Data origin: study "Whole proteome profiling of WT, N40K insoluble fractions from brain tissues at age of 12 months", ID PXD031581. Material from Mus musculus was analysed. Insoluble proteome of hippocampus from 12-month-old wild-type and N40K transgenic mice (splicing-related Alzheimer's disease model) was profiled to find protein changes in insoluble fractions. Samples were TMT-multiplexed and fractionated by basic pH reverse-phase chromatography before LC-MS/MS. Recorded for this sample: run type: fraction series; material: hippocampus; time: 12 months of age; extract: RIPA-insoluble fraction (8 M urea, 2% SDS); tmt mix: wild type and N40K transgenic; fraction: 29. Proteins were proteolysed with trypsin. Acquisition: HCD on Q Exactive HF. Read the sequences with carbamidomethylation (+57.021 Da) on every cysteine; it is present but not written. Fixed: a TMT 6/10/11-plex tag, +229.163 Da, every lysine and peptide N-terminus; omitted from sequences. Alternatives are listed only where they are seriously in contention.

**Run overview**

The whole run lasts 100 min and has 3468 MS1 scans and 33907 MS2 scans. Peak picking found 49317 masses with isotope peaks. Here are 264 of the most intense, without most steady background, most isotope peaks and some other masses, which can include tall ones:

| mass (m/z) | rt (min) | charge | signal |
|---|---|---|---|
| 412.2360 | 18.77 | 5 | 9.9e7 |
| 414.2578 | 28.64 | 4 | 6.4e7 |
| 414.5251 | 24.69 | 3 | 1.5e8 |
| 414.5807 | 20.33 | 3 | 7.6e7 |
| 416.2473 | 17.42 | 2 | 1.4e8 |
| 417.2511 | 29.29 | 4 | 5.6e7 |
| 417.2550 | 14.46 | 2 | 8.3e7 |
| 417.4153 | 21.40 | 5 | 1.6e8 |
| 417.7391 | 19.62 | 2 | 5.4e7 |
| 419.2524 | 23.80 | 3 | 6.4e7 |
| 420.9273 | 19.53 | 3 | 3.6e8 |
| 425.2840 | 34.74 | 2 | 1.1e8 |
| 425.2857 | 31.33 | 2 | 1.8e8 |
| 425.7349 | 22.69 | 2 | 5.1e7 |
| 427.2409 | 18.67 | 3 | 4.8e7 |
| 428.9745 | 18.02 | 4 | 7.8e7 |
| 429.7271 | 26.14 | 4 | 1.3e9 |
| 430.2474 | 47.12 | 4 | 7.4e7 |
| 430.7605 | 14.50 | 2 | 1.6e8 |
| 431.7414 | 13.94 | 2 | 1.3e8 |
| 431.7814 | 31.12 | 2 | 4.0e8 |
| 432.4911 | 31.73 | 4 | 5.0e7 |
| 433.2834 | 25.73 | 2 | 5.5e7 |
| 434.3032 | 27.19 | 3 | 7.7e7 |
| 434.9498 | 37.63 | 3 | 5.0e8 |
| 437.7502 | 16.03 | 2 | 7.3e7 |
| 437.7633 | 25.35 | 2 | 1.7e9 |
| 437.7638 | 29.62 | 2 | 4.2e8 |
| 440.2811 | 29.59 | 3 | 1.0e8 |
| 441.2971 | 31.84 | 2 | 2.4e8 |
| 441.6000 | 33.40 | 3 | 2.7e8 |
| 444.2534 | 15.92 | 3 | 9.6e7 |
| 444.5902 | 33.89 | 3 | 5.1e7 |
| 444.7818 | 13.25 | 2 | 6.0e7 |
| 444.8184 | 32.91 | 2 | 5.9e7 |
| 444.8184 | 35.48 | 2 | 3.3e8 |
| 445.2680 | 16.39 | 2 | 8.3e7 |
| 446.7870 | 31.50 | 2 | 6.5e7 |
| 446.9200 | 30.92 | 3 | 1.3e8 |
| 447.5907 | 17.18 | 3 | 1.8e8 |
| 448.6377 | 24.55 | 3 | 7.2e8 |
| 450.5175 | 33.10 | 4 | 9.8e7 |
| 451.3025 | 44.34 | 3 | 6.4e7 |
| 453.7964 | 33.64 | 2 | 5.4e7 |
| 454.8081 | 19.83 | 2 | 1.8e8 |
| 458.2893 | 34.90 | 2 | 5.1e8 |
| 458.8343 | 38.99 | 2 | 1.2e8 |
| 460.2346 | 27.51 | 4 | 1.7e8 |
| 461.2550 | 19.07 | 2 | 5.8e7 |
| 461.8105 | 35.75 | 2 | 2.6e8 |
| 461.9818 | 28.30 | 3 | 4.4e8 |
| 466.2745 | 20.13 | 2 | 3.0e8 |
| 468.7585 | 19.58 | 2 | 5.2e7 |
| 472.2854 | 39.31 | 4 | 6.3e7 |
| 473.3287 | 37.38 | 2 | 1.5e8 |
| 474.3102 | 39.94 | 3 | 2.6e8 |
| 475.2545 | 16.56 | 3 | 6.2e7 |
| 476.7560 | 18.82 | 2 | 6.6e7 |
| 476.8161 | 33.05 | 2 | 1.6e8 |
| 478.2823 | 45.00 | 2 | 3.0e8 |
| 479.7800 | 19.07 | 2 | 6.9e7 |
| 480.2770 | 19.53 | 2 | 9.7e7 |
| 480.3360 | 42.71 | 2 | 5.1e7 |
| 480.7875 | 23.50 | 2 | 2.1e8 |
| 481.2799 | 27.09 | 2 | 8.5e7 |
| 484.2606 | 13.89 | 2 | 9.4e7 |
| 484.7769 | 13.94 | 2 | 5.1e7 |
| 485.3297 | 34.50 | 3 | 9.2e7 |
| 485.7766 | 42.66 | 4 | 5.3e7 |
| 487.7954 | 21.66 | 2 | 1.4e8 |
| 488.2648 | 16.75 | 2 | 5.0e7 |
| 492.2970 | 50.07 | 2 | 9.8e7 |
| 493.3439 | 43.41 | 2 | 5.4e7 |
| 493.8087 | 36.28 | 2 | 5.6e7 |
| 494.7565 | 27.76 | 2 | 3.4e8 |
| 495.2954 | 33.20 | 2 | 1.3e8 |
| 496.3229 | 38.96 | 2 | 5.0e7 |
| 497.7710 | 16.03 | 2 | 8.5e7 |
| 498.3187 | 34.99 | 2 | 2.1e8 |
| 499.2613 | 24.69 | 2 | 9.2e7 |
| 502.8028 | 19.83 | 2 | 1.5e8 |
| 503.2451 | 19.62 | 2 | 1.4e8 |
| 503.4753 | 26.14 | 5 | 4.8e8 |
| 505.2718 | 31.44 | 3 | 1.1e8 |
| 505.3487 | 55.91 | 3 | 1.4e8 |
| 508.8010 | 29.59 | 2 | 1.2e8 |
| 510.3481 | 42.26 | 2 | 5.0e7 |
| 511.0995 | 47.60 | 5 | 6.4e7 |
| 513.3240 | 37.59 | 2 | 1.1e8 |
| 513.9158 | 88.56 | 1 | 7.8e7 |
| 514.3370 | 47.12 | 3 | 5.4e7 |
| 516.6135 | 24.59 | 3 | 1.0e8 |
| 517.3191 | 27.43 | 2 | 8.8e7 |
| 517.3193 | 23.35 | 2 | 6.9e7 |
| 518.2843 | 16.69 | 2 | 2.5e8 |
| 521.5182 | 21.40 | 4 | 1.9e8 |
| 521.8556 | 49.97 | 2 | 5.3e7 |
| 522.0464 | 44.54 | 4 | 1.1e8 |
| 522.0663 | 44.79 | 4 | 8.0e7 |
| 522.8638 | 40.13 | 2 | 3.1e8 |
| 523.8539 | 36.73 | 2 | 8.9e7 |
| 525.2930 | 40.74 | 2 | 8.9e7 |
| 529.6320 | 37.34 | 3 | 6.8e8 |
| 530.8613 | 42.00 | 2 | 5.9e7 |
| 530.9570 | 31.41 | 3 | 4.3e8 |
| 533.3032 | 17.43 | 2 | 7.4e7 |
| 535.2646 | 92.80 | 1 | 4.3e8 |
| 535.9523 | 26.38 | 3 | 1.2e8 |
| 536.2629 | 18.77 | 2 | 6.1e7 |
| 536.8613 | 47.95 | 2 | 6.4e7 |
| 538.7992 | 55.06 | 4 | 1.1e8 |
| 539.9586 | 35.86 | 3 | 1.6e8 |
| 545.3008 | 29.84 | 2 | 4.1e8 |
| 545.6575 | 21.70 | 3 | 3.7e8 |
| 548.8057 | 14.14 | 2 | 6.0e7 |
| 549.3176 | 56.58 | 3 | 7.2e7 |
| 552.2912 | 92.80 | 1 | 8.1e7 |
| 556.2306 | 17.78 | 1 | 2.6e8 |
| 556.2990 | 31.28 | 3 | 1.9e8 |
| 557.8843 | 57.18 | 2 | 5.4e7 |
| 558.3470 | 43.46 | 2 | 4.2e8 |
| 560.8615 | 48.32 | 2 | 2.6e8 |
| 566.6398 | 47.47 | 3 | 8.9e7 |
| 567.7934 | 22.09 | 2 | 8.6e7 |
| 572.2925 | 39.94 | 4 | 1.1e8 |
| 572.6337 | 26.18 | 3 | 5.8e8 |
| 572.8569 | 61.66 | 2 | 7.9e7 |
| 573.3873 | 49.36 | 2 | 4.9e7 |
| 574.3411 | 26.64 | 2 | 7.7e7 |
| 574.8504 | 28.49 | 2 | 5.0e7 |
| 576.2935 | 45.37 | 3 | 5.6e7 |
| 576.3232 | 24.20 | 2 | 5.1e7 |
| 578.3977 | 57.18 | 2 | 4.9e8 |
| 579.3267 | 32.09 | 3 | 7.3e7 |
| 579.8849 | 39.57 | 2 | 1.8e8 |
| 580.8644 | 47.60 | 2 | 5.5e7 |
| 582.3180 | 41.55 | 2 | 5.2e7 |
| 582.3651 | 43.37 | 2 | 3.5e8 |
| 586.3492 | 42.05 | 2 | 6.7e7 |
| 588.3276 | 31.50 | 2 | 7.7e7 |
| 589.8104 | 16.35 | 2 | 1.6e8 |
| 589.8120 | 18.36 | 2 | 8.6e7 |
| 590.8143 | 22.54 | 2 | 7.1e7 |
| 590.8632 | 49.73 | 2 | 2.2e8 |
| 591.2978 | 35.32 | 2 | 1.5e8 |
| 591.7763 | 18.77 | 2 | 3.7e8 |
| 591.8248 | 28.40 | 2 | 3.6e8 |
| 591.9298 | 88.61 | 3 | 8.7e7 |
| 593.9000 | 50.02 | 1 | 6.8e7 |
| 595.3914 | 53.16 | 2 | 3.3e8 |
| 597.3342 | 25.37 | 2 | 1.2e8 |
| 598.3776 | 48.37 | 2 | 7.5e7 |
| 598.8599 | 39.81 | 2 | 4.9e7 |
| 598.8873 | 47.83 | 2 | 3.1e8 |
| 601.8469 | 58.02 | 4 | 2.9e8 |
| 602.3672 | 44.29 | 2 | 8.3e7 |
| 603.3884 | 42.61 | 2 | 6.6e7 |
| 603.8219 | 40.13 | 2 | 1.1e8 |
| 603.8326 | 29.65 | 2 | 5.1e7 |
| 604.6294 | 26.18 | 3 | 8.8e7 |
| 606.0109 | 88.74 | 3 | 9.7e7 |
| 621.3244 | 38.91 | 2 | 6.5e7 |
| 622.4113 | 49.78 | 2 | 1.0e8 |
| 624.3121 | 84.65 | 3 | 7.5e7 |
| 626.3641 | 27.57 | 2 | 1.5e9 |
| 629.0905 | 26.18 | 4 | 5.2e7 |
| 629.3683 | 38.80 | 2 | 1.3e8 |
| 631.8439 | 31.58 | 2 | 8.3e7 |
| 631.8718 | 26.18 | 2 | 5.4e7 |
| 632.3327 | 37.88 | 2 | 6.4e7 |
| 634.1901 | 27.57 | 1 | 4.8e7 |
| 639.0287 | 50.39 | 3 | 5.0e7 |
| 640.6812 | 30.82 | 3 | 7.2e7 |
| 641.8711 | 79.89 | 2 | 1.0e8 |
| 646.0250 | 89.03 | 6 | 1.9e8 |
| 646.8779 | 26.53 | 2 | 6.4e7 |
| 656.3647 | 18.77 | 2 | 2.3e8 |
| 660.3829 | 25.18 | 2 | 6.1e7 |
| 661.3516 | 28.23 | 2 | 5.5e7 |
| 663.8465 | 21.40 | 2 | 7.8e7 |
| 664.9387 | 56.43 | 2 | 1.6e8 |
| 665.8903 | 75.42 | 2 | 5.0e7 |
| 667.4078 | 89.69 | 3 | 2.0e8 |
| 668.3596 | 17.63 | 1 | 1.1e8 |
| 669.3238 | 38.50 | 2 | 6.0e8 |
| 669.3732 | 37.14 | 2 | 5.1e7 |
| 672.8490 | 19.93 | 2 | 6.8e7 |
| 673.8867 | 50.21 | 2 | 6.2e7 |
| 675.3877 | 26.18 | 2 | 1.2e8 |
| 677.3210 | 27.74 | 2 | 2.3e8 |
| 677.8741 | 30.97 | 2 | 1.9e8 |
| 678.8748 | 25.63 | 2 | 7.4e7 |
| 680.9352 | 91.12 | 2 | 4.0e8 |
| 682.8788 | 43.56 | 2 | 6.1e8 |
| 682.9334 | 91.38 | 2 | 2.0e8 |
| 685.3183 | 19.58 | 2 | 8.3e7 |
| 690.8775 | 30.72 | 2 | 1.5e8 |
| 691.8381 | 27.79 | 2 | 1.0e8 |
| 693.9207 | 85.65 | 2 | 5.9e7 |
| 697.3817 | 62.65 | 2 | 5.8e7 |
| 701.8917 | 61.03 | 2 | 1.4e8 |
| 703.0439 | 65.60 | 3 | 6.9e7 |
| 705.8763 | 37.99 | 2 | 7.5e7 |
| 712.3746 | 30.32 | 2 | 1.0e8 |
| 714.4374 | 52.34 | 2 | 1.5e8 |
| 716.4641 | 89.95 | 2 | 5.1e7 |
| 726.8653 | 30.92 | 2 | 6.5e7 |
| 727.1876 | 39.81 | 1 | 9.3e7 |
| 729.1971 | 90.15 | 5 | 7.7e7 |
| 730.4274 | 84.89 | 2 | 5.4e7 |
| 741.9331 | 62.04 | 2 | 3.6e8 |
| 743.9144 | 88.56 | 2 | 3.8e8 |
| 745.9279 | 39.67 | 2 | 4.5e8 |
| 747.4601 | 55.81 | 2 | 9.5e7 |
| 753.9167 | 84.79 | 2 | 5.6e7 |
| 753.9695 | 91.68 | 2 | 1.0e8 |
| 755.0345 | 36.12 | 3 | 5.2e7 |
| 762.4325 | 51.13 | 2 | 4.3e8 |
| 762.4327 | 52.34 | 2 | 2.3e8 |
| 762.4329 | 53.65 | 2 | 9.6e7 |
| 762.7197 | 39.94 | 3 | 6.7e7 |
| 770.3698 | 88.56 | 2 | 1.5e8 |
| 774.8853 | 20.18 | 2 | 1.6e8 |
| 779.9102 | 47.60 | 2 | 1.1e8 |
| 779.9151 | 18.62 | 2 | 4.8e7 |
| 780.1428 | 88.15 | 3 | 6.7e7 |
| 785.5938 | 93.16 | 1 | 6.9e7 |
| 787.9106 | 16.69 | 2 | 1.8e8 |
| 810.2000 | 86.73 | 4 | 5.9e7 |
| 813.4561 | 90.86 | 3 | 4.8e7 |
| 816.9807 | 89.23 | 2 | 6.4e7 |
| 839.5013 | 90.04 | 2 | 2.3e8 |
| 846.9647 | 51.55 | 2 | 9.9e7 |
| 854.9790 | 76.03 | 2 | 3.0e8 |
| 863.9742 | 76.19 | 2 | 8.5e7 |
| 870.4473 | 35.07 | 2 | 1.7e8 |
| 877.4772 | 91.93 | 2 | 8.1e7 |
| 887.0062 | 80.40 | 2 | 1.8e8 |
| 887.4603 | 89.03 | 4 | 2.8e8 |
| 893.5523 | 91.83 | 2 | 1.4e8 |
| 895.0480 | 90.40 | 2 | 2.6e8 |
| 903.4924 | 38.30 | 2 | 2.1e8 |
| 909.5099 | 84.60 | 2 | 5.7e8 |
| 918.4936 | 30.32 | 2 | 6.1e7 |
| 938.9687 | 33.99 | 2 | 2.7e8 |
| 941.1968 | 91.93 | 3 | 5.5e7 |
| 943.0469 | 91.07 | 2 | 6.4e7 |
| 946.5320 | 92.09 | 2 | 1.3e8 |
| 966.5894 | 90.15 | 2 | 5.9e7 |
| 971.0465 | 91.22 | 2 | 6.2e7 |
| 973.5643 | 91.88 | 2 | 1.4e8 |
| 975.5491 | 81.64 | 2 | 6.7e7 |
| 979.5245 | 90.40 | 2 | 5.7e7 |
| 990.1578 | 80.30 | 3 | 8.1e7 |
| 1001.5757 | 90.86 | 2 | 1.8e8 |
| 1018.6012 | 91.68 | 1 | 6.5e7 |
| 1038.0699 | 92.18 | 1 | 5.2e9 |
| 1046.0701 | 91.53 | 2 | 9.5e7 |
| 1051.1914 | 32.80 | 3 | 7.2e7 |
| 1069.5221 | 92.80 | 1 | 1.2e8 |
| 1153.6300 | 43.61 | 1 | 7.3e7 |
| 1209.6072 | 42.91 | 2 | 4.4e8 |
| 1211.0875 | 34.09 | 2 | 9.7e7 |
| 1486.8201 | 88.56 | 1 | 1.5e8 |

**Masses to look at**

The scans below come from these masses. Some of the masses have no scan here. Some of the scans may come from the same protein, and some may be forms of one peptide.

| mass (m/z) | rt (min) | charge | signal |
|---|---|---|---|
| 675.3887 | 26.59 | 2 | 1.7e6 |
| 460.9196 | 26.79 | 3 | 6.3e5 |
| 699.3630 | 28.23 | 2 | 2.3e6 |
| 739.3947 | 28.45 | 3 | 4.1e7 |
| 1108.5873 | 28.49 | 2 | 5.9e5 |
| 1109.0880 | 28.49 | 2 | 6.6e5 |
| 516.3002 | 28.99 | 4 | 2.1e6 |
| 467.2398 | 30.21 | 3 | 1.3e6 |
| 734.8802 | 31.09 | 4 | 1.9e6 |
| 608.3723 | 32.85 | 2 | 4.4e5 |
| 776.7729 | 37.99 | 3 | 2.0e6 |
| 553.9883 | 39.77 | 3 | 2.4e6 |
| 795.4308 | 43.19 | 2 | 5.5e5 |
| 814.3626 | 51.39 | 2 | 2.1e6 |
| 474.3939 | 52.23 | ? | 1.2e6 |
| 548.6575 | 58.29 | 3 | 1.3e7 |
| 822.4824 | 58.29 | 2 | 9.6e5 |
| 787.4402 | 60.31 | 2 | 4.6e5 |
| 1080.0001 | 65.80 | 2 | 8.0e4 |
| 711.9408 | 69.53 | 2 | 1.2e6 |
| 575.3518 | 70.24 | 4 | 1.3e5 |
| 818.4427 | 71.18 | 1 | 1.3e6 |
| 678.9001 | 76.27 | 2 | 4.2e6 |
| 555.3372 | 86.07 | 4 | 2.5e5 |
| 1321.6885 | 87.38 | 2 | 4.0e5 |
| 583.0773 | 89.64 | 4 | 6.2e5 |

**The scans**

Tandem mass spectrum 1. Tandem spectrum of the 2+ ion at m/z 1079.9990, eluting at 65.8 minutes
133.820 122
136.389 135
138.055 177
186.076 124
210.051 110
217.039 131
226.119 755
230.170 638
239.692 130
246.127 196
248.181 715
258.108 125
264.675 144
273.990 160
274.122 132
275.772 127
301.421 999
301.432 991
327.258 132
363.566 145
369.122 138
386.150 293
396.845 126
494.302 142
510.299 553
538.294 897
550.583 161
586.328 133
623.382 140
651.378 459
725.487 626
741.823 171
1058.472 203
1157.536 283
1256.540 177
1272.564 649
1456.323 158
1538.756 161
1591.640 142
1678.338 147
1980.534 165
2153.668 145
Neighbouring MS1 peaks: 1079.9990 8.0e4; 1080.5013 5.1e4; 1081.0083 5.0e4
Peak assignments: whole tag = 230.170; int. PQC = 386.150; a3 = 510.299; b3 = 538.294; a4 = 623.382; b4 = 651.378; b7 = 1058.472; b8 = 1157.536; b9 = 1272.564
First choice: NGHLCCSVDPQCLQEL (more likely than not)
Source protein: Protein kinase C-binding protein NELL2 (Nell2, Q61220), if the peptide is right

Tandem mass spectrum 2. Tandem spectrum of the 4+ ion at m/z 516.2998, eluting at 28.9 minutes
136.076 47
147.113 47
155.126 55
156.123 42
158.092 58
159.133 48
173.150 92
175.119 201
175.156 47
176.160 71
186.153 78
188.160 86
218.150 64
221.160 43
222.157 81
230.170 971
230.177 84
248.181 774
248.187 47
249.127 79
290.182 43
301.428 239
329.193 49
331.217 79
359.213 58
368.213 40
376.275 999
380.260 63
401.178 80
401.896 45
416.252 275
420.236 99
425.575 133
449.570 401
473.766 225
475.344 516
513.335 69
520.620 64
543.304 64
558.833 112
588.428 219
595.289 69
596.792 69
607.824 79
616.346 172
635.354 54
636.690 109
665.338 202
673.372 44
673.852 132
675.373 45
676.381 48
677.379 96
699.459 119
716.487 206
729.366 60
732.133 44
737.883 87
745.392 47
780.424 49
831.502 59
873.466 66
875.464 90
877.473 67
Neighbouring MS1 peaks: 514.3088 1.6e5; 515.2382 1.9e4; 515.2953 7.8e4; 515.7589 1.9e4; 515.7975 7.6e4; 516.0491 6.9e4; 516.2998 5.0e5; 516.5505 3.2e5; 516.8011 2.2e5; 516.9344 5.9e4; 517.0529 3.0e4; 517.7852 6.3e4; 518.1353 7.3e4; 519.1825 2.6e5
Peak assignments: whole tag = 230.170; a1 = 331.217; b1 = 359.213; b5^3+ = 368.213; y1 = 376.275; int. DRE = 401.178; b3^2+ = 416.252; b7^3+ = 449.570; b4^2+ = 473.766; y2 = 475.344; b5-17^2+ = 543.304; y7^2+ = 558.833; y3 = 588.428; b6-17^2+ = 607.824; b7-17^2+ = 665.338; b7^2+ = 673.852; y4-17 = 699.459; y4 = 716.487; b8-17^2+ = 729.366; b8^2+ = 737.883; b3 = 831.502
First choice: EKDDREDQLVK (almost certain)
Source protein: CAP-Gly domain-containing linker protein 1 (Clip1, Q922J3)

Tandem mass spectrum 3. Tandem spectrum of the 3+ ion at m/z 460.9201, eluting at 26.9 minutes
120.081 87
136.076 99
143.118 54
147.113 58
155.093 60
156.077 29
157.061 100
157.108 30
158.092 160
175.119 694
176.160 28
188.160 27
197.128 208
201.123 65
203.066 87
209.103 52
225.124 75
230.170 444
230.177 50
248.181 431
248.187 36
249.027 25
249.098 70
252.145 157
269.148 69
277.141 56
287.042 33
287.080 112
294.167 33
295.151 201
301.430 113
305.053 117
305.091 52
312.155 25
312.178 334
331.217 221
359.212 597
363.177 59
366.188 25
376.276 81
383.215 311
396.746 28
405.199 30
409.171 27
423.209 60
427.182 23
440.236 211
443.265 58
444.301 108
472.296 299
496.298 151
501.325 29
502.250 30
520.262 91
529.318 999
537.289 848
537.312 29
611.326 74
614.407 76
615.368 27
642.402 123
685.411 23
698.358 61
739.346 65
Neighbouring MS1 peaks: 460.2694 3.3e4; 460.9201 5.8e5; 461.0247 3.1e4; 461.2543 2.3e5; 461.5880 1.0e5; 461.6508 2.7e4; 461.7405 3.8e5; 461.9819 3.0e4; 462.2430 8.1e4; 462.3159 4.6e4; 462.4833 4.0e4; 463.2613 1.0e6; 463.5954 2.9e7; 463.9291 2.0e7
Peak assignments: y1-18 = 157.108; y1-17 = 158.092; y1 = 175.119; int. IS = 201.123; int. SD = 203.066; whole tag = 230.170; y4^2+ = 269.148; y2-18 = 294.167; y2-17 = 295.151; y2 = 312.178; a1 = 331.217; b1 = 359.212; int. PQH = 363.177; y3-17 = 423.209; y3 = 440.236; a2 = 444.301; b2 = 472.296; a3 = 501.325; y4-17 = 520.262; b3 = 529.318; y4 = 537.289; a4 = 614.407; b4 = 642.402; y6 = 739.346
First choice: EIGISDPQHR (almost certain)
Source protein: Ankyrin repeat and SAM domain-containing protein 1A (Anks1a, P59672)

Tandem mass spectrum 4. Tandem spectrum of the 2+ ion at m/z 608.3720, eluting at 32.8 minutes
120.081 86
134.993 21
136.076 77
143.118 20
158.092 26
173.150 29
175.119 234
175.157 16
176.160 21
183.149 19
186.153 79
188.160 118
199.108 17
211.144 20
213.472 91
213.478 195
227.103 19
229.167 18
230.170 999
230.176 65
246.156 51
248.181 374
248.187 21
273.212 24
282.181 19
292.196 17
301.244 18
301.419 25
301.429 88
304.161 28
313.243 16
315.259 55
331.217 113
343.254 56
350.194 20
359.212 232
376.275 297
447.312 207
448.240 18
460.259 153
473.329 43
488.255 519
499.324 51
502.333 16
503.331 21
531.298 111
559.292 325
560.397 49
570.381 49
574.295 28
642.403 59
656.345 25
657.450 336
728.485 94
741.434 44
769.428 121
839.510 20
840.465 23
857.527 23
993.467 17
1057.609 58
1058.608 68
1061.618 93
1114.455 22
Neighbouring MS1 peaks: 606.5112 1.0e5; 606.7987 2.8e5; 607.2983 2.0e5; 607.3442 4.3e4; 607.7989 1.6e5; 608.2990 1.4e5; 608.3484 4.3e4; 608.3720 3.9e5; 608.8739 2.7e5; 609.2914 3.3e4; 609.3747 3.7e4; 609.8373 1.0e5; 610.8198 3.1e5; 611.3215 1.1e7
Peak assignments: int. PL-28 = 183.149; int. PL = 211.144; whole tag = 230.170; int. APL = 282.181; a1 = 331.217; b1 = 359.212; y1 = 376.275; y2 = 447.312; a2 = 460.259; b2 = 488.255; a3 = 531.298; b3 = 559.292; y3 = 560.397; b4 = 656.345; y4 = 657.450; y5 = 728.485; a5 = 741.434; b5 = 769.428; y6-18 = 839.510; b6 = 840.465; y6 = 857.527
First choice: EEAPLAK (almost certain)
Source protein: Phosphatidylinositol-3,5-bisphosphate 3-phosphatase MTMR3 (Mtmr3, Q8K296)

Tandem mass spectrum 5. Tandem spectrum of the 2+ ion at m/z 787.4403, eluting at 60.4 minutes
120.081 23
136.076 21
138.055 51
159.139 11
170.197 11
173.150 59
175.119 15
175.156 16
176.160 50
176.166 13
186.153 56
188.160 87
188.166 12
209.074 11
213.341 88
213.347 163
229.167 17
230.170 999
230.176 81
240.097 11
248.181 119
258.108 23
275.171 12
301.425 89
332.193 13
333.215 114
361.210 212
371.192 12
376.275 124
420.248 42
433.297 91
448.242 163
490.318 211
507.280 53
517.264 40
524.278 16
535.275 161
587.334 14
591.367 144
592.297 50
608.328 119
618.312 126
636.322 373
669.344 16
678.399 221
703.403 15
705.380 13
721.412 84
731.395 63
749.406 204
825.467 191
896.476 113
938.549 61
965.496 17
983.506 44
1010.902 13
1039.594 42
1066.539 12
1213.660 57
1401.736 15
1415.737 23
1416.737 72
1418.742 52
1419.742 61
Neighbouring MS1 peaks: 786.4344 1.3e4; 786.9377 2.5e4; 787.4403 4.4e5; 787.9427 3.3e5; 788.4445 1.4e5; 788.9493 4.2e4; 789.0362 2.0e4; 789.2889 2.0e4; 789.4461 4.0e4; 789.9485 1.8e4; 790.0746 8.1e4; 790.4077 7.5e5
Peak assignments: immonium F = 120.081; whole tag = 230.170; a1 = 333.215; b1 = 361.210; y1 = 376.275; a2 = 420.248; y2 = 433.297; b2 = 448.242; y3 = 490.318; a3 = 507.280; b3-18 = 517.264; b3 = 535.275; y4 = 591.367; a4 = 608.328; b4-18 = 618.312; b4 = 636.322; y5 = 678.399; a5 = 721.412; b5-18 = 731.395; b5 = 749.406; y6 = 825.467; b6 = 896.476; y7 = 938.549; b7-18 = 965.496; b7 = 983.506; y8 = 1039.594; b8-18 = 1066.539; y10 = 1213.660
First choice: MSSTIFSTGGK (almost certain)
Source protein: Serine/threonine-protein kinase PAK 2 (Pak2, Q8CIN4)

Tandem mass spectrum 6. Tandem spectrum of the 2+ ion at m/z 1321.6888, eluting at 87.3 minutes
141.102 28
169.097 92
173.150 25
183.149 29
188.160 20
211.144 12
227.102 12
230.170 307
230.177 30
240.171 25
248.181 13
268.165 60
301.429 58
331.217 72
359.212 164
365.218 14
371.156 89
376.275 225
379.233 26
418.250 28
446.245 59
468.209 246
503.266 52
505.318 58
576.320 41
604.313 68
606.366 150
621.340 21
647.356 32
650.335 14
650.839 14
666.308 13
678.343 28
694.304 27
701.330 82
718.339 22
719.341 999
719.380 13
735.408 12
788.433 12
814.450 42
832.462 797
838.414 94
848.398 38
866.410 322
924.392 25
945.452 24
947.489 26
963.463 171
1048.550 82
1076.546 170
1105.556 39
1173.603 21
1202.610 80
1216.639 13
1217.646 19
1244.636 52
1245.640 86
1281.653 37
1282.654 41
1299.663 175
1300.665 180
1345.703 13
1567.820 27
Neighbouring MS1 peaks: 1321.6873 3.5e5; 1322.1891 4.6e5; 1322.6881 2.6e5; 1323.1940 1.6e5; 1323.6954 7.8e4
Peak assignments: int. PA-28 = 141.102; int. PA = 169.097; int. PI-28 = 183.149; int. PI = 211.144; int. PE = 227.102; whole tag = 230.170; int. PAV = 268.165; a1 = 331.217; b1 = 359.212; int. PAVP = 365.218; int. PGTD = 371.156; y1 = 376.275; int. PIPA = 379.233; a2 = 418.250; b2 = 446.245; int. PPGTD = 468.209; b3 = 503.266; y2 = 505.318; a4 = 576.320; b4 = 604.313; y3 = 606.366; y10^2+ = 650.335; y10^2+ isotope = 650.839; b5-18 = 701.330; b5 = 719.341; y4 = 735.408; y5-18 = 814.450; y5 = 832.462; a6 = 838.414; b6-18 = 848.398; b6 = 866.410; b7-18 = 945.452; y6 = 947.489; b7 = 963.463; a8 = 1048.550; b8 = 1076.546; y8 = 1105.556; b9 = 1173.603; y9 = 1202.610; a10 = 1216.639; a10 isotope = 1217.646; b10 = 1244.636; y10-18 = 1281.653; y10-18 isotope = 1282.654; y10 = 1299.663; y10 isotope = 1300.665
First choice: ESGTDFPIPAVPPGTDPETEK (almost certain)
Source protein: Septin-4 (Septin4, P28661)

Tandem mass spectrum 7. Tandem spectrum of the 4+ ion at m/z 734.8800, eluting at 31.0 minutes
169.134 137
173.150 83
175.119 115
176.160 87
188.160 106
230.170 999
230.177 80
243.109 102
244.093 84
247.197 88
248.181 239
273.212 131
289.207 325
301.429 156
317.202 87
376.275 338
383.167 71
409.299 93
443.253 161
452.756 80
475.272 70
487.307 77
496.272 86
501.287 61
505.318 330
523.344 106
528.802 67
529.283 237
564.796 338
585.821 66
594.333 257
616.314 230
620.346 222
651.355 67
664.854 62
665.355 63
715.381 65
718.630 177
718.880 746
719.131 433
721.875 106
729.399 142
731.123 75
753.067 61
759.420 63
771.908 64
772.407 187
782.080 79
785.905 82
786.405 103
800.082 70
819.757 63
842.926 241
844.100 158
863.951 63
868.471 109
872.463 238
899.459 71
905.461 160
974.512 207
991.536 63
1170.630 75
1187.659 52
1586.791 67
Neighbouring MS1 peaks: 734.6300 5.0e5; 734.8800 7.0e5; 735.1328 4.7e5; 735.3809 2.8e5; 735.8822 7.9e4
Peak assignments: whole tag = 230.170; a1 = 289.207; b1 = 317.202; y1 = 376.275; y5^2+ = 452.756; y2-18 = 487.307; y6^2+ = 496.272; y2 = 505.318; b3-64 = 529.283; y8-17^2+ = 585.821; y8^2+ = 594.333; b4-64 = 616.314; y3 = 620.346; y9^2+ = 651.355; y10^2+ = 715.381; p-64^4+ = 718.630; p-64^4+ isotope = 718.880; p-64^4+ 2nd isotope = 719.131; b5-64 = 729.399; y4-17 = 759.420; y11^2+ = 772.407; y13-17^2+ = 863.951; y13^2+ = 872.463; y6-17 = 974.512; y6 = 991.536; y8-17 = 1170.630; y8 = 1187.659
First choice: SM[Oxidation]ESLRQDSLNQNPVSQRDEK isolated at M+1 (almost certain)
Source protein: Glutamate receptor ionotropic, NMDA 2A (Grin2a, P35436)

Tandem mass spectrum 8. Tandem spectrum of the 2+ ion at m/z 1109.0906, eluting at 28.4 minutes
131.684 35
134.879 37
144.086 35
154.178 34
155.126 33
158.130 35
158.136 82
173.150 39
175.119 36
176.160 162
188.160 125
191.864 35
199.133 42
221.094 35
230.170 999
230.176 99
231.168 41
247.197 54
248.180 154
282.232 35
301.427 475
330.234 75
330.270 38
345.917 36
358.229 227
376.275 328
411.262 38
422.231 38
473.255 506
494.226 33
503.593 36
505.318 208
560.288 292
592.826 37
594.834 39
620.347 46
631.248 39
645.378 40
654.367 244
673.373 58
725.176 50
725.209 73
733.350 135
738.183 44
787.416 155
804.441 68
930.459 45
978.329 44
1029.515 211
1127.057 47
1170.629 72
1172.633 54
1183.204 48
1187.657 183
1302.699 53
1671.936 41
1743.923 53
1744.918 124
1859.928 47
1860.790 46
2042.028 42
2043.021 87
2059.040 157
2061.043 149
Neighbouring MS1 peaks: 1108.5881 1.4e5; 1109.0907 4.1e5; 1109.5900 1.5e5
Peak assignments: whole tag = 230.170; a1 = 330.234; b1 = 358.229; y1 = 376.275; b2 = 473.255; y2 = 505.318; b3 = 560.288; y3 = 620.347; a4 = 645.378; b4 = 673.373; b5 = 787.416; b7 = 1029.515; y8-17 = 1170.629; y8 = 1187.657; y13 = 1743.923; y13 isotope = 1744.918
First choice: QDSLNQNPVSQRDEK isolated at M+1 (almost certain)
Source protein: Glutamate receptor ionotropic, NMDA 2A (Grin2a, P35436)

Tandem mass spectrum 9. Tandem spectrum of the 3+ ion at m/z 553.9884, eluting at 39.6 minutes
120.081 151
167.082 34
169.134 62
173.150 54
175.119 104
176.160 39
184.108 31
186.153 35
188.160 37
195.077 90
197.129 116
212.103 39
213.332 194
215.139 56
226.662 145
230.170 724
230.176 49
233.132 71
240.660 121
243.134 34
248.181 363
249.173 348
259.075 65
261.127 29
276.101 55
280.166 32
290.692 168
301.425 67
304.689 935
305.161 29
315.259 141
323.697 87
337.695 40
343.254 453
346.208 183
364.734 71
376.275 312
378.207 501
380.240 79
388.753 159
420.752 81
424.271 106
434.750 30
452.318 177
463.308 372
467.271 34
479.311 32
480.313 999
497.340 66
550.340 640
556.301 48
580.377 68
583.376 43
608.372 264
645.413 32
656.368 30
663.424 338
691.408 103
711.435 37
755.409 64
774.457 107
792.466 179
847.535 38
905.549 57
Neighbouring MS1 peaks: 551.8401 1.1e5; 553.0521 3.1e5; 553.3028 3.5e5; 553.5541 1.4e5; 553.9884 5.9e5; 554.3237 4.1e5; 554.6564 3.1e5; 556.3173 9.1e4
Peak assignments: int. IE-28 = 215.139; whole tag = 230.170; int. M[Oxidation]I-28 = 233.132; b2^2+ = 240.660; int. IE = 243.134; int. M[Oxidation]I = 261.127; int. QM[Oxidation] = 276.101; b3^2+ = 304.689; a1 = 315.259; b1 = 343.254; y1 = 376.275; b4^2+ = 378.207; b5^2+ = 434.750; a2 = 452.318; y2 = 463.308; b2 = 480.313; y3 = 550.340; a3 = 580.377; b3 = 608.372; y4-18 = 645.413; y4 = 663.424; b4-64 = 691.408; b4 = 755.409; y5-18 = 774.457; y5 = 792.466; y6 = 905.549
First choice: LHQM[Oxidation]IELSSK (almost certain)
Source protein: Heat shock 70 kDa protein 12A (Hspa12a, Q8K0U4)

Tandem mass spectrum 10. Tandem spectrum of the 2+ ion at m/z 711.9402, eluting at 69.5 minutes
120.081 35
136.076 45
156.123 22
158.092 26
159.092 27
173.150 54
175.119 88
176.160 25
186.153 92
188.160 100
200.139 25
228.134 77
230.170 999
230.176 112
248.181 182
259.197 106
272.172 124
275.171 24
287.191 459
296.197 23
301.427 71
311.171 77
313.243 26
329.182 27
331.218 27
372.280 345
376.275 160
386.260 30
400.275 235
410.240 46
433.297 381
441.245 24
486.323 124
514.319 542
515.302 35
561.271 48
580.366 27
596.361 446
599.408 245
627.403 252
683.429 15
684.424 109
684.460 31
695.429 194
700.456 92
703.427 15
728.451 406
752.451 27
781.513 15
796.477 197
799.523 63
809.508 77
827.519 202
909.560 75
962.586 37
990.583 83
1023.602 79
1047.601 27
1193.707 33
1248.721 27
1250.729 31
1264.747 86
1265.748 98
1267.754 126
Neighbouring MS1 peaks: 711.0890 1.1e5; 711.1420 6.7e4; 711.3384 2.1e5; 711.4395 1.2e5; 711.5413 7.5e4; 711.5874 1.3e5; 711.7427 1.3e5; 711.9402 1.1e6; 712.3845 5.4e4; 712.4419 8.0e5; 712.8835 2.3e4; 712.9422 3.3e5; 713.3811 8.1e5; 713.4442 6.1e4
Peak assignments: immonium Y = 136.076; int. IN-28 = 200.139; int. IN = 228.134; whole tag = 230.170; a1 = 259.197; b1 = 287.191; int. NLT-18 = 311.171; int. NLT = 329.182; a2 = 372.280; y1 = 376.275; b2 = 400.275; y2 = 433.297; a3 = 486.323; b3 = 514.319; y3 = 596.361; a4 = 599.408; b4 = 627.403; y4 = 695.429; a5 = 700.456; p-17^2+ = 703.427; b5 = 728.451; y5 = 796.477; a6 = 799.523; b6-18 = 809.508; b6 = 827.519; y6 = 909.560; a7 = 962.586; b7 = 990.583; y7 = 1023.602; b8 = 1047.601
First choice: GINLTVYGK (almost certain)
Source protein: EF-hand domain-containing protein 1 (Efhc1, Q9D9T8)

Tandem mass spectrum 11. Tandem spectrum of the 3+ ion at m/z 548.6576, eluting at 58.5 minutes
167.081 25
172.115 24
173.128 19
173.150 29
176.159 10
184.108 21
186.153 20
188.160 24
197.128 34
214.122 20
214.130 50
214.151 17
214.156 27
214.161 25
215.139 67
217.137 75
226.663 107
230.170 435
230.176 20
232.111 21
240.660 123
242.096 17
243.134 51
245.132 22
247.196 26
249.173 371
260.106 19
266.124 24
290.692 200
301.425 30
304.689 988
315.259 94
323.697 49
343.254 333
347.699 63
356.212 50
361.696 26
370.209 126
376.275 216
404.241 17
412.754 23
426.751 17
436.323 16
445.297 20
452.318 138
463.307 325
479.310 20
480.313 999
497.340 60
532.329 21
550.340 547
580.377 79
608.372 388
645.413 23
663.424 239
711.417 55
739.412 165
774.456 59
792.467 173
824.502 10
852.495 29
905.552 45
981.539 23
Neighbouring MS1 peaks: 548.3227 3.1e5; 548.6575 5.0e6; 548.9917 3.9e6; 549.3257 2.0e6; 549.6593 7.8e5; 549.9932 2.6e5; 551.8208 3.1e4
Relative to scan 9, the neutral mass is about 15.99 Da lighter. The peaks in common include scan 9's b3, b3^2+, y1, y2, y3, y4, y5 and y6. Shifted by that mass, divided by the ion's charge: that scan's b4 to 739.412, b4^2+ to 370.209, b5^2+ to 426.751.
Peak assignments: int. IE-28 = 215.139; int. MI-28 = 217.137; whole tag = 230.170; int. QM-28 = 232.111; b2^2+ = 240.660; int. IE = 243.134; int. MI = 245.132; int. QM = 260.106; int. HQ = 266.124; b3^2+ = 304.689; a1 = 315.259; b1 = 343.254; b4-17^2+ = 361.696; b4^2+ = 370.209; y1 = 376.275; b5^2+ = 426.751; y2-18 = 445.297; a2 = 452.318; y2 = 463.307; b2 = 480.313; y3-18 = 532.329; y3 = 550.340; a3 = 580.377; b3 = 608.372; y4-18 = 645.413; y4 = 663.424; a4 = 711.417; b4 = 739.412; y5-18 = 774.456; y5 = 792.467; a5 = 824.502; b5 = 852.495; y6 = 905.552; b6 = 981.539
First choice: LHQMIELSSK (almost certain)
Source protein: Heat shock 70 kDa protein 12A (Hspa12a, Q8K0U4)

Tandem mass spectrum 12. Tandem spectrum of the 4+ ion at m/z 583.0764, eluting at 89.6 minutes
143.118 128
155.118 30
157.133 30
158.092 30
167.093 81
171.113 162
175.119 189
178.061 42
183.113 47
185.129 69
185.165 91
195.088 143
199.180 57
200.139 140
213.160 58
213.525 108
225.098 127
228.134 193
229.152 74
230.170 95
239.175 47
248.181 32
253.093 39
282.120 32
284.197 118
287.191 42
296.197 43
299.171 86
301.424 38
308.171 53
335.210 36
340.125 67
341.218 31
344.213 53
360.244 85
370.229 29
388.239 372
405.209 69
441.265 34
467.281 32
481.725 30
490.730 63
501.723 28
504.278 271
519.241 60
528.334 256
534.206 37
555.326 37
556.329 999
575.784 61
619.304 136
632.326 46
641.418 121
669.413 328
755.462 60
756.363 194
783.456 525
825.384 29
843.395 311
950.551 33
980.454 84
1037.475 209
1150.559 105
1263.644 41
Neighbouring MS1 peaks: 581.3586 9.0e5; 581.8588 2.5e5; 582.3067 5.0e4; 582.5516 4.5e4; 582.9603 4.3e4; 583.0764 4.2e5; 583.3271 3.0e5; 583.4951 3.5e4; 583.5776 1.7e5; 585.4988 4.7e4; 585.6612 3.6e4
Peak assignments: int. AV-28 = 143.118; int. AL-28 = 157.133; y1-17 = 158.092; int. GH-28 = 167.093; int. AV = 171.113; y1 = 175.119; int. AL = 185.129; int. VL-28 = 185.165; int. GH = 195.088; int. LN-28 = 200.139; int. VL = 213.160; int. HS = 225.098; int. LN = 228.134; whole tag = 230.170; int. HD = 253.093; int. GHS = 282.120; int. IAV = 284.197; b1 = 287.191; int. ALN = 299.171; int. LGH = 308.171; int. SHD = 340.125; int. LNI = 341.218; a2 = 360.244; b2-18 = 370.229; b2 = 388.239; y3 = 405.209; b3-18 = 467.281; y8-18^2+ = 481.725; y8^2+ = 490.730; y4 = 504.278; y9^2+ = 519.241; a4 = 528.334; b4 = 556.329; y10^2+ = 575.784; y5 = 619.304; y11^2+ = 632.326; a5 = 641.418; b5 = 669.413; a6 = 755.462; y6 = 756.363; b6 = 783.456; y7-18 = 825.384; y7 = 843.395; b8-17 = 950.551; y8 = 980.454; y9 = 1037.475; y10 = 1150.559; y11 = 1263.644
First choice: GTPALNIAVLLGHSHDVTER (almost certain)
Source protein: Glutamate receptor ionotropic, NMDA 2A (Grin2a, P35436)

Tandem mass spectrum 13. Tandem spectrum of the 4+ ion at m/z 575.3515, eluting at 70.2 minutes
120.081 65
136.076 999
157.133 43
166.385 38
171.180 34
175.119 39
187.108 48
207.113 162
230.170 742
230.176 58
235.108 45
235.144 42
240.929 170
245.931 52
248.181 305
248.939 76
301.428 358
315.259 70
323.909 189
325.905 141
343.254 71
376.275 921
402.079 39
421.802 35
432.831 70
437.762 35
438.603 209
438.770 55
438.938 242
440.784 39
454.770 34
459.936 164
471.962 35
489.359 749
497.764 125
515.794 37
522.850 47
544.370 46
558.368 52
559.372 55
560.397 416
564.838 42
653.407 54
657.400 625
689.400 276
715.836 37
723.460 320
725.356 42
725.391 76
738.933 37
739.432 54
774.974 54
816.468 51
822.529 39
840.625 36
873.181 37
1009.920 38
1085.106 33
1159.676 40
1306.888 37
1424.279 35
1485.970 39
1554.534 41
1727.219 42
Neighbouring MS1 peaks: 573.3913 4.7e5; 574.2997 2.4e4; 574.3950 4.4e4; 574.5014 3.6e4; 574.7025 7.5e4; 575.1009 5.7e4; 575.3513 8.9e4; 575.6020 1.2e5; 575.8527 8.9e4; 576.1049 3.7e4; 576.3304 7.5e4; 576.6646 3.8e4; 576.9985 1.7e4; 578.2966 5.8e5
Peak assignments: immonium Y = 136.076; int. YA-28 = 207.113; whole tag = 230.170; int. YA = 235.108; y1 = 376.275; b8^3+ = 459.936; y2 = 489.359; b5^2+ = 522.850; b6^2+ = 558.368; y3 = 560.397; b8^2+ = 689.400; y4 = 723.460; b9^2+ = 738.933; b9^2+ isotope = 739.432; y5 = 822.529
First choice: RKTVTAM[Oxidation]DVVYALK (almost certain)
Source protein: Histone H4 (H4c1, P62806)

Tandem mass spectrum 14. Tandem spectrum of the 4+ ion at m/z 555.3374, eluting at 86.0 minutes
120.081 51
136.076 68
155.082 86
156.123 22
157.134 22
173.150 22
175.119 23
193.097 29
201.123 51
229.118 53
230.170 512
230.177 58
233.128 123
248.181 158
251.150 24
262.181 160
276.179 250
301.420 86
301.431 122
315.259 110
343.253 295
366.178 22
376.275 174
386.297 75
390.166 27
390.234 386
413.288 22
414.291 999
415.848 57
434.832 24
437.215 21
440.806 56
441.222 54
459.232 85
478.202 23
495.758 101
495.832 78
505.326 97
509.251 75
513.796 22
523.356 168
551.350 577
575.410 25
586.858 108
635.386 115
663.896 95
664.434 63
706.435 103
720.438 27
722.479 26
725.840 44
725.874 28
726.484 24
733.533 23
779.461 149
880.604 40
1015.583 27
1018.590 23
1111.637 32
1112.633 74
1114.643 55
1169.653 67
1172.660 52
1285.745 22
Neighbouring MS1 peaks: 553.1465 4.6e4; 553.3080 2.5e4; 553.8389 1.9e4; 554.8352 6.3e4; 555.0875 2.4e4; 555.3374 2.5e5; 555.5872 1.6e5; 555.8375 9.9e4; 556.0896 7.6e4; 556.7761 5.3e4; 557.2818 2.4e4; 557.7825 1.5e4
Peak assignments: immonium F = 120.081; immonium Y = 136.076; int. GP = 155.082; int. LN[Deamidated]-28 = 201.123; int. LN[Deamidated] = 229.118; whole tag = 230.170; int. HL = 251.150; b3^2+ = 276.179; a1 = 315.259; b1 = 343.253; int. HLN[Deamidated] = 366.178; y1 = 376.275; a2 = 386.297; int. PYE = 390.166; b5^2+ = 390.234; b2 = 414.291; int. AHLN[Deamidated] = 437.215; y3^2+ = 440.806; y4^2+ = 505.326; a3 = 523.356; b3 = 551.350; y5^2+ = 586.858; y6^2+ = 635.386; y7^2+ = 663.896; b4 = 664.434; y8^2+ = 720.438; y2 = 733.533; b5 = 779.461; y3 = 880.604
First choice: LAHLN[Deamidated]LGPYEFKK (almost certain)
Source protein: Spermatogenesis-associated protein 6 (Spata6, Q3U6K5)

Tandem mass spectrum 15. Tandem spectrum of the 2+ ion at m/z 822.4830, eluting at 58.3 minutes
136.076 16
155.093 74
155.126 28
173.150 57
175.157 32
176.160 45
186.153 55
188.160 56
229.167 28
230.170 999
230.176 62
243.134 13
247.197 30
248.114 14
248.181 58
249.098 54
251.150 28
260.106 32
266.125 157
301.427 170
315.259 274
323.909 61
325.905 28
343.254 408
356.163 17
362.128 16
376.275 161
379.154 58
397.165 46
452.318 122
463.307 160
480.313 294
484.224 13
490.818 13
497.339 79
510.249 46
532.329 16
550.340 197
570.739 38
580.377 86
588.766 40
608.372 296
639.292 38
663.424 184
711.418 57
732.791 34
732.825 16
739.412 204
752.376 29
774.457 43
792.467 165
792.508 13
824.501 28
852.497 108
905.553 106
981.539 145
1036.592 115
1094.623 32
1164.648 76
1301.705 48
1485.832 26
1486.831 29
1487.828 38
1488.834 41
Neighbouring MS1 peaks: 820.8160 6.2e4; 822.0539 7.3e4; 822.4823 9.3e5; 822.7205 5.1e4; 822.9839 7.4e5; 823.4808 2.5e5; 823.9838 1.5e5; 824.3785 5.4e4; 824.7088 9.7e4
Same neutral mass as scan 11, in a different charge state and at about the same time. Shared peaks include scan 11's b5, b6, y1, y2, y3, y4, y5 and y6.
Peak assignments: whole tag = 230.170; int. IE = 243.134; int. QM = 260.106; int. HQ = 266.125; a1 = 315.259; b1 = 343.254; y1 = 376.275; int. HQM = 397.165; a2 = 452.318; y2 = 463.307; b2 = 480.313; int. HQMI = 510.249; y3-18 = 532.329; y3 = 550.340; a3 = 580.377; b3 = 608.372; y4 = 663.424; a4 = 711.418; b4 = 739.412; y5-18 = 774.457; y5 = 792.467; a5 = 824.501; b5 = 852.497; y6 = 905.553; b6 = 981.539; y7 = 1036.592; b7 = 1094.623; y8 = 1164.648; y9 = 1301.705
First choice: LHQMIELSSK (almost certain)
Source protein: Heat shock 70 kDa protein 12A (Hspa12a, Q8K0U4)

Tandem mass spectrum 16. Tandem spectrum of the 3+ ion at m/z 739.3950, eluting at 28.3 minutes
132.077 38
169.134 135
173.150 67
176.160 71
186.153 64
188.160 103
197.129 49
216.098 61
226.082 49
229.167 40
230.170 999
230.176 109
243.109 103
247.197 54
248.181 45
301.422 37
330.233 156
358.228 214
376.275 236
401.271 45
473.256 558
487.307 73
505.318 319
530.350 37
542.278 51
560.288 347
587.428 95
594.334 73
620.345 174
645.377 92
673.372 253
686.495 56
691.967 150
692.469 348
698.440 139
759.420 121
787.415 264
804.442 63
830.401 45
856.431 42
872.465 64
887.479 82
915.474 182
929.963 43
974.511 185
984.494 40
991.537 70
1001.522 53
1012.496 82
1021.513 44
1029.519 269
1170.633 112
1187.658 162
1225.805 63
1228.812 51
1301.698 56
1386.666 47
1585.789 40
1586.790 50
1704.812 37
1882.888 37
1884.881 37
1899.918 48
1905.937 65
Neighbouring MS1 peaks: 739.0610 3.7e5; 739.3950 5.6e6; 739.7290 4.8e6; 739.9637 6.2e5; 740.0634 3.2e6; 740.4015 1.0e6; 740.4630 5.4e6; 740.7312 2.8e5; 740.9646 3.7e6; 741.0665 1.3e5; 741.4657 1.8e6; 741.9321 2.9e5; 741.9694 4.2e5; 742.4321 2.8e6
Peak assignments: int. PV-28 = 169.134; int. PV = 197.129; int. SQ = 216.098; whole tag = 230.170; int. NQ = 243.109; a1 = 330.233; b1 = 358.228; y1 = 376.275; b2 = 473.256; y2-18 = 487.307; y2 = 505.318; b3-18 = 542.278; b3 = 560.288; y8^2+ = 594.334; y3 = 620.345; a4 = 645.377; b4 = 673.372; y4-17 = 759.420; b5 = 787.415; b13^2+ = 856.431; y13^2+ = 872.465; y5-17 = 887.479; b6 = 915.474; y6-17 = 974.511; y6 = 991.537; a7 = 1001.522; b7-17 = 1012.496; b7 = 1029.519; y8-17 = 1170.633; y8 = 1187.658; y9 = 1301.698
First choice: QDSLNQNPVSQRDEK (almost certain)
Source protein: Glutamate receptor ionotropic, NMDA 2A (Grin2a, P35436)

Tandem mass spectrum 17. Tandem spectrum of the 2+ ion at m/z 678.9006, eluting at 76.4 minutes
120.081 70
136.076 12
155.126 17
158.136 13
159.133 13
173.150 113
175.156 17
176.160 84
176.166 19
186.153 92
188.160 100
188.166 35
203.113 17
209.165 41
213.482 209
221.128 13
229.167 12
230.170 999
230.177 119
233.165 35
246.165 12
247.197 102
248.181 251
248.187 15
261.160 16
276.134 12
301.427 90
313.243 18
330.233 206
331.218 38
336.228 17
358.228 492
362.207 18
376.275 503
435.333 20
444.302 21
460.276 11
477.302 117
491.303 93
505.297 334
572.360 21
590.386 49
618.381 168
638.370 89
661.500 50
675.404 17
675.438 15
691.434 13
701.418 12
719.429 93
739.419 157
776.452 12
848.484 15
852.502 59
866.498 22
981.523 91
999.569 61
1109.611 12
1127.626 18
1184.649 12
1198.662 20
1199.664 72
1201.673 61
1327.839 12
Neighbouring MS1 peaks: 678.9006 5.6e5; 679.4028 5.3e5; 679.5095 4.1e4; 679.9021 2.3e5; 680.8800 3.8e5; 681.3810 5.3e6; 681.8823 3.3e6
Peak assignments: immonium F = 120.081; whole tag = 230.170; int. FL-28 = 233.165; int. FL = 261.160; a1 = 330.233; b1 = 358.228; int. FLT = 362.207; y1 = 376.275; a2 = 477.302; y2 = 491.303; b2 = 505.297; a3 = 590.386; b3 = 618.381; y3 = 638.370; a4 = 691.434; b4-18 = 701.418; b4 = 719.429; y4 = 739.419; b5-18 = 848.484; y5 = 852.502; b5 = 866.498; b6 = 981.523; y6 = 999.569
First choice: QFLTFDK (almost certain)
Source protein: EF-hand domain-containing protein 1 (Efhc1, Q9D9T8)

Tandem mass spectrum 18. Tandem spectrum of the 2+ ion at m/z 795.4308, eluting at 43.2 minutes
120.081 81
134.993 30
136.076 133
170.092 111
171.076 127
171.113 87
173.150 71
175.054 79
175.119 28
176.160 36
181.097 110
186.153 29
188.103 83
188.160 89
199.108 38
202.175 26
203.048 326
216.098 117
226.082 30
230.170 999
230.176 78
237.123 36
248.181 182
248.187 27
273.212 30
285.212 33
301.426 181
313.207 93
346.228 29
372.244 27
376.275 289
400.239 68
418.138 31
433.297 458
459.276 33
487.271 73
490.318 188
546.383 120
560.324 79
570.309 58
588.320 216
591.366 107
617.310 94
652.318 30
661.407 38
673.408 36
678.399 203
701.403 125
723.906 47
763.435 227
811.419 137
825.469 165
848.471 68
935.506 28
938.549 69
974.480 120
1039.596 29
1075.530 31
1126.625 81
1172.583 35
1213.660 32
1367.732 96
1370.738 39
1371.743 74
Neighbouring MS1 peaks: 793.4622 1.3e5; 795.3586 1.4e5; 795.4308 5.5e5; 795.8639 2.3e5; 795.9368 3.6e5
Against scan 5, the neutral mass is about 15.98 Da heavier. Shared peaks include scan 5's y2, y3, y4, y5, y6, y7, y8 and y10. Shifted by that mass: scan 5's b4 to 652.318.
Peak assignments: immonium F = 120.081; int. TGG = 216.098; whole tag = 230.170; y1 = 376.275; b2-64 = 400.239; y2 = 433.297; b3-64 = 487.271; y3 = 490.318; b4-64 = 588.320; y4 = 591.366; b4 = 652.318; y5 = 678.399; b5-64 = 701.403; p-64^2+ = 763.435; y6 = 825.469; b6-64 = 848.471; b7-64 = 935.506; y7 = 938.549; y8 = 1039.596; y9 = 1126.625; y10 = 1213.660
First choice: M[Oxidation]SSTIFSTGGK (highly likely)
Source protein: Serine/threonine-protein kinase PAK 2 (Pak2, Q8CIN4)

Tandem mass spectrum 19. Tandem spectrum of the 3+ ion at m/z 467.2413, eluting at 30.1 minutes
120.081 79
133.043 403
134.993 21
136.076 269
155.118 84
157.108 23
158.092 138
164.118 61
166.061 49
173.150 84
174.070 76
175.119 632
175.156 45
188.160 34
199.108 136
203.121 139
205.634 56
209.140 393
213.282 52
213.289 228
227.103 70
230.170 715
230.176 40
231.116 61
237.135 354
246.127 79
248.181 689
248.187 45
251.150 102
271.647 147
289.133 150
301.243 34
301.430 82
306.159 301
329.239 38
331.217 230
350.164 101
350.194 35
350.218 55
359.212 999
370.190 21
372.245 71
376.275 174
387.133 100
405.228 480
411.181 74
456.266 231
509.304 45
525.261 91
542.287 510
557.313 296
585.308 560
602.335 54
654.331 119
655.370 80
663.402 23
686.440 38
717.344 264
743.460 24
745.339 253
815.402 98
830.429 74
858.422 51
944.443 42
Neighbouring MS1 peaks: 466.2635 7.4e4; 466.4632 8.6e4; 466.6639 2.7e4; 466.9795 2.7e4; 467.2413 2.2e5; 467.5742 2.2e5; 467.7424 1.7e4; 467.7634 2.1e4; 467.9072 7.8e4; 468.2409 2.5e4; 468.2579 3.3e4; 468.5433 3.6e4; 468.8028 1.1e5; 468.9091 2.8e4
Peak assignments: immonium C(cam) = 133.043; y1-18 = 157.108; y1-17 = 158.092; y1 = 175.119; int. PE-28 = 199.108; int. VM-28 = 203.121; int. HV-28 = 209.140; int. PE = 227.103; whole tag = 230.170; int. VM = 231.116; int. HV = 237.135; int. IH = 251.150; y4^2+ = 271.647; y2-17 = 289.133; y2 = 306.159; a1 = 331.217; int. IHV = 350.218; b1 = 359.212; int. PEC = 387.133; y3 = 405.228; int. CIH = 411.181; b2 = 456.266; y4-17 = 525.261; y4 = 542.287; a3 = 557.313; b3 = 585.308; y5 = 655.370; a4 = 717.344; b4 = 745.339; y6 = 815.402; a5 = 830.429; b5 = 858.422; y7 = 944.443
First choice: EPECIHVMR (almost certain)
Source protein: Heat shock 70 kDa protein 12A (Hspa12a, Q8K0U4)

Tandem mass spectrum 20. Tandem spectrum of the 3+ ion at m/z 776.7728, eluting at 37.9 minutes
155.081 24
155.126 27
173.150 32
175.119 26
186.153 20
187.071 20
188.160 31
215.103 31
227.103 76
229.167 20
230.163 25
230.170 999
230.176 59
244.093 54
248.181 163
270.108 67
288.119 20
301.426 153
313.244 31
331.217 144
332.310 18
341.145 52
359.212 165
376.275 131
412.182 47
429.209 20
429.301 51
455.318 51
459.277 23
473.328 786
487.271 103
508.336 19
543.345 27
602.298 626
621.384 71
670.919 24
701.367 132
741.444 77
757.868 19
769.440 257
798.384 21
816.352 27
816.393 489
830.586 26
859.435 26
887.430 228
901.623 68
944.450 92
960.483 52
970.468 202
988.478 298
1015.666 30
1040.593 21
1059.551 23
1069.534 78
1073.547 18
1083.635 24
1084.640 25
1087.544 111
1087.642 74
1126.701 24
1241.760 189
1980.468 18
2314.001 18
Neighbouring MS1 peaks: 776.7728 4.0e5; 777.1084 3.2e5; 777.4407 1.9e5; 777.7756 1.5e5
Peak assignments: int. DA = 187.071; int. DV = 215.103; int. PE = 227.103; whole tag = 230.170; int. QD = 244.093; int. DAT-18 = 270.108; int. DAT = 288.119; a1 = 331.217; int. PEN = 341.145; b1 = 359.212; y1 = 376.275; int. PENA = 412.182; int. AK = 429.301; y2-18 = 455.318; a2 = 459.277; y2 = 473.328; b2 = 487.271; y5^2+ = 508.336; int. NAK = 543.345; b3 = 602.298; y7^2+ = 621.384; y8^2+ = 670.919; b4 = 701.367; int. PENAK = 769.440; b5-18 = 798.384; b5 = 816.393; y3 = 830.586; a6 = 859.435; b6 = 887.430; y4 = 901.623; a7 = 960.483; b7-18 = 970.468; b7 = 988.478; y5 = 1015.666; a8 = 1059.551; b8-18 = 1069.534; b8 = 1087.544; y6-18 = 1126.701; y7 = 1241.760
First choice: EQDVDATVPENAKPK (almost certain)
Source protein: Jouberin (Ahi1, Q8K3E5)

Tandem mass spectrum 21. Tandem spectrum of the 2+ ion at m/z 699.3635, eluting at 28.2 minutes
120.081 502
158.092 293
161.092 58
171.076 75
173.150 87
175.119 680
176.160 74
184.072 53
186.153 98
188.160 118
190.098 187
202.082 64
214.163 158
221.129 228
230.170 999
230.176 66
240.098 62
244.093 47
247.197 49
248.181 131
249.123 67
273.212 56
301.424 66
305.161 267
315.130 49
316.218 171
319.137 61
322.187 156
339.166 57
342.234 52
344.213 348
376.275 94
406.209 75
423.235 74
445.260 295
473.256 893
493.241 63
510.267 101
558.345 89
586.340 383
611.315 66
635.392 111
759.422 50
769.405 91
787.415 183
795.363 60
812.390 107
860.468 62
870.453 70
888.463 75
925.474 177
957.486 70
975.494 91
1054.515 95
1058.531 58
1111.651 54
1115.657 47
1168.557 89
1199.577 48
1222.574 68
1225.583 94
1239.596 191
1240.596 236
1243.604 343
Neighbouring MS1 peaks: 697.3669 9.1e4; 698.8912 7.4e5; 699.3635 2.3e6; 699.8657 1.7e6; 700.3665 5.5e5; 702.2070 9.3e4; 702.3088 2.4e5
Peak assignments: immonium F = 120.081; y1-17 = 158.092; y1 = 175.119; int. NS-18 = 184.072; int. NS = 202.082; int. TF-28 = 221.129; whole tag = 230.170; int. TF = 249.123; y2-17 = 305.161; a1 = 316.218; y2 = 322.187; b1 = 344.213; y3-17 = 406.209; y3 = 423.235; a2 = 445.260; b2 = 473.256; y4-17 = 493.241; y4 = 510.267; a3 = 558.345; b3 = 586.340; y5 = 611.315; a5 = 759.422; b5-18 = 769.405; b5 = 787.415; y7-17 = 795.363; y7 = 812.390; a6 = 860.468; b6-18 = 870.453; b6 = 888.463; y8 = 925.474; b7-18 = 957.486; b7 = 975.494; y9 = 1054.515; b8-18 = 1058.531
First choice: NEINSTSTFR (almost certain)
Source protein: Jouberin (Ahi1, Q8K3E5)

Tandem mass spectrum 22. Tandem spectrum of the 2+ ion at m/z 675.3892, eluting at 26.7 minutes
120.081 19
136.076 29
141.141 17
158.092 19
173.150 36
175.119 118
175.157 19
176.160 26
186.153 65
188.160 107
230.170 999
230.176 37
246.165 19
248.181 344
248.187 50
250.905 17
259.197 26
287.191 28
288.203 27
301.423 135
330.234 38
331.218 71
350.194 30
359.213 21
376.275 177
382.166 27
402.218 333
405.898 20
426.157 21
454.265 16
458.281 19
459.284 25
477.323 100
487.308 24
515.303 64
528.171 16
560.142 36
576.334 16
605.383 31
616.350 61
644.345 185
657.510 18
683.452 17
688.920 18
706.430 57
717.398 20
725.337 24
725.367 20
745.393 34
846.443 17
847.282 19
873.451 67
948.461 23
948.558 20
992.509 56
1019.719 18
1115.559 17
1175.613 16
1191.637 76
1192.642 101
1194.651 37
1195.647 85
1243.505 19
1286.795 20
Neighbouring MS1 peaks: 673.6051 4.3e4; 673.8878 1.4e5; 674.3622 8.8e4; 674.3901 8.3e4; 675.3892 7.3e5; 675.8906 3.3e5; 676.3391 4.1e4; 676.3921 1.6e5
Peak assignments: whole tag = 230.170; a1 = 259.197; b1 = 287.191; y1 = 376.275; b2 = 402.218; y2 = 477.323; a3 = 487.308; b3 = 515.303; y3 = 605.383; a4 = 616.350; b4 = 644.345; y4 = 706.430; a5 = 717.398; b5 = 745.393; b6 = 873.451; y6 = 948.558
First choice: GDLETQTK (almost certain)
Source protein: a variant or close relative of CAP-Gly domain-containing linker protein 1 (Clip1, Q922J3)

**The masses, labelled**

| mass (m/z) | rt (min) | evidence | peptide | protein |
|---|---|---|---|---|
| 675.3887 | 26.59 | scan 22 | GDLETQTK | a variant or close relative of Clip1 |
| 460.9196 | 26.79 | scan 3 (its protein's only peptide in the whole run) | EIGISDPQHR | Anks1a (rests on one peptide) |
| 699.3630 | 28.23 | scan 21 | NEINSTSTFR | Ahi1 |
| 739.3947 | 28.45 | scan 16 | QDSLNQNPVSQRDEK | Grin2a |
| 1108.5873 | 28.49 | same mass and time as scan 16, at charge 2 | QDSLNQNPVSQRDEK | Grin2a |
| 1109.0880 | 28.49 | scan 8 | QDSLNQNPVSQRDEK isolated at M+1 | Grin2a |
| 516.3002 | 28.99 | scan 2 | EKDDREDQLVK | Clip1 |
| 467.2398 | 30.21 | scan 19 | EPECIHVMR | Hspa12a |
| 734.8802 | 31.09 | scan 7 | SM[Oxidation]ESLRQDSLNQNPVSQRDEK isolated at M+1 | Grin2a |
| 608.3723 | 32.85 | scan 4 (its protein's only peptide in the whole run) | EEAPLAK | Mtmr3 (rests on one peptide) |
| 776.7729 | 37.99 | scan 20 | EQDVDATVPENAKPK | Ahi1 |
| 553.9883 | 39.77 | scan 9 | LHQM[Oxidation]IELSSK | Hspa12a |
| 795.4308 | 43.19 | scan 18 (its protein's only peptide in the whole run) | M[Oxidation]SSTIFSTGGK | Pak2 (rests on one peptide) |
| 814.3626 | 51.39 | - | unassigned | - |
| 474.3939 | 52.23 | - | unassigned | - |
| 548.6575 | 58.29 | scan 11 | LHQMIELSSK | Hspa12a |
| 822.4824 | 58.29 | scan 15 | LHQMIELSSK | Hspa12a |
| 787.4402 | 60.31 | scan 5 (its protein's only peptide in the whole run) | MSSTIFSTGGK | Pak2 (rests on one peptide) |
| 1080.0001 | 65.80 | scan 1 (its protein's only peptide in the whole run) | NGHLCCSVDPQCLQEL (uncertain) | Nell2, if the peptide is right (rests on one peptide) |
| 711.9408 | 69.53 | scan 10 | GINLTVYGK | Efhc1 |
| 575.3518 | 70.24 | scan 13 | RKTVTAM[Oxidation]DVVYALK | H4c1 |
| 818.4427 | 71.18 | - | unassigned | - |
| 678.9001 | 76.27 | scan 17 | QFLTFDK | Efhc1 |
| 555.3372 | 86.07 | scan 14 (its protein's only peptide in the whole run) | LAHLN[Deamidated]LGPYEFKK | Spata6 (rests on one peptide) |
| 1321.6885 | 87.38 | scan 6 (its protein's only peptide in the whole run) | ESGTDFPIPAVPPGTDPETEK | Septin4 (rests on one peptide) |
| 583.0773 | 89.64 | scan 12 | GTPALNIAVLLGHSHDVTER | Grin2a |

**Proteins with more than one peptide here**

- Scans 2 and 22: 2 peptides of CAP-Gly domain-containing linker protein 1 (Clip1, Q922J3) or of its close relatives.
- Scans 7, 8, 12 and 16: 3 peptides of Glutamate receptor ionotropic, NMDA 2A (Grin2a, P35436). These scans cover residues 30-49 and 1017-1037 of its 1464 residues.
- Scans 9, 11, 15 and 19: 2 peptides of Heat shock 70 kDa protein 12A (Hspa12a, Q8K0U4). These scans cover residues 77-85 and 251-260 of its 675 residues.
- Scans 10 and 17: 2 peptides of EF-hand domain-containing protein 1 (Efhc1, Q9D9T8). These scans cover residues 171-179 and 234-240 of its 648 residues.
- Scans 20 and 21: 2 peptides of Jouberin (Ahi1, Q8K3E5). These scans cover residues 136-150 and 533-542 of its 1047 residues.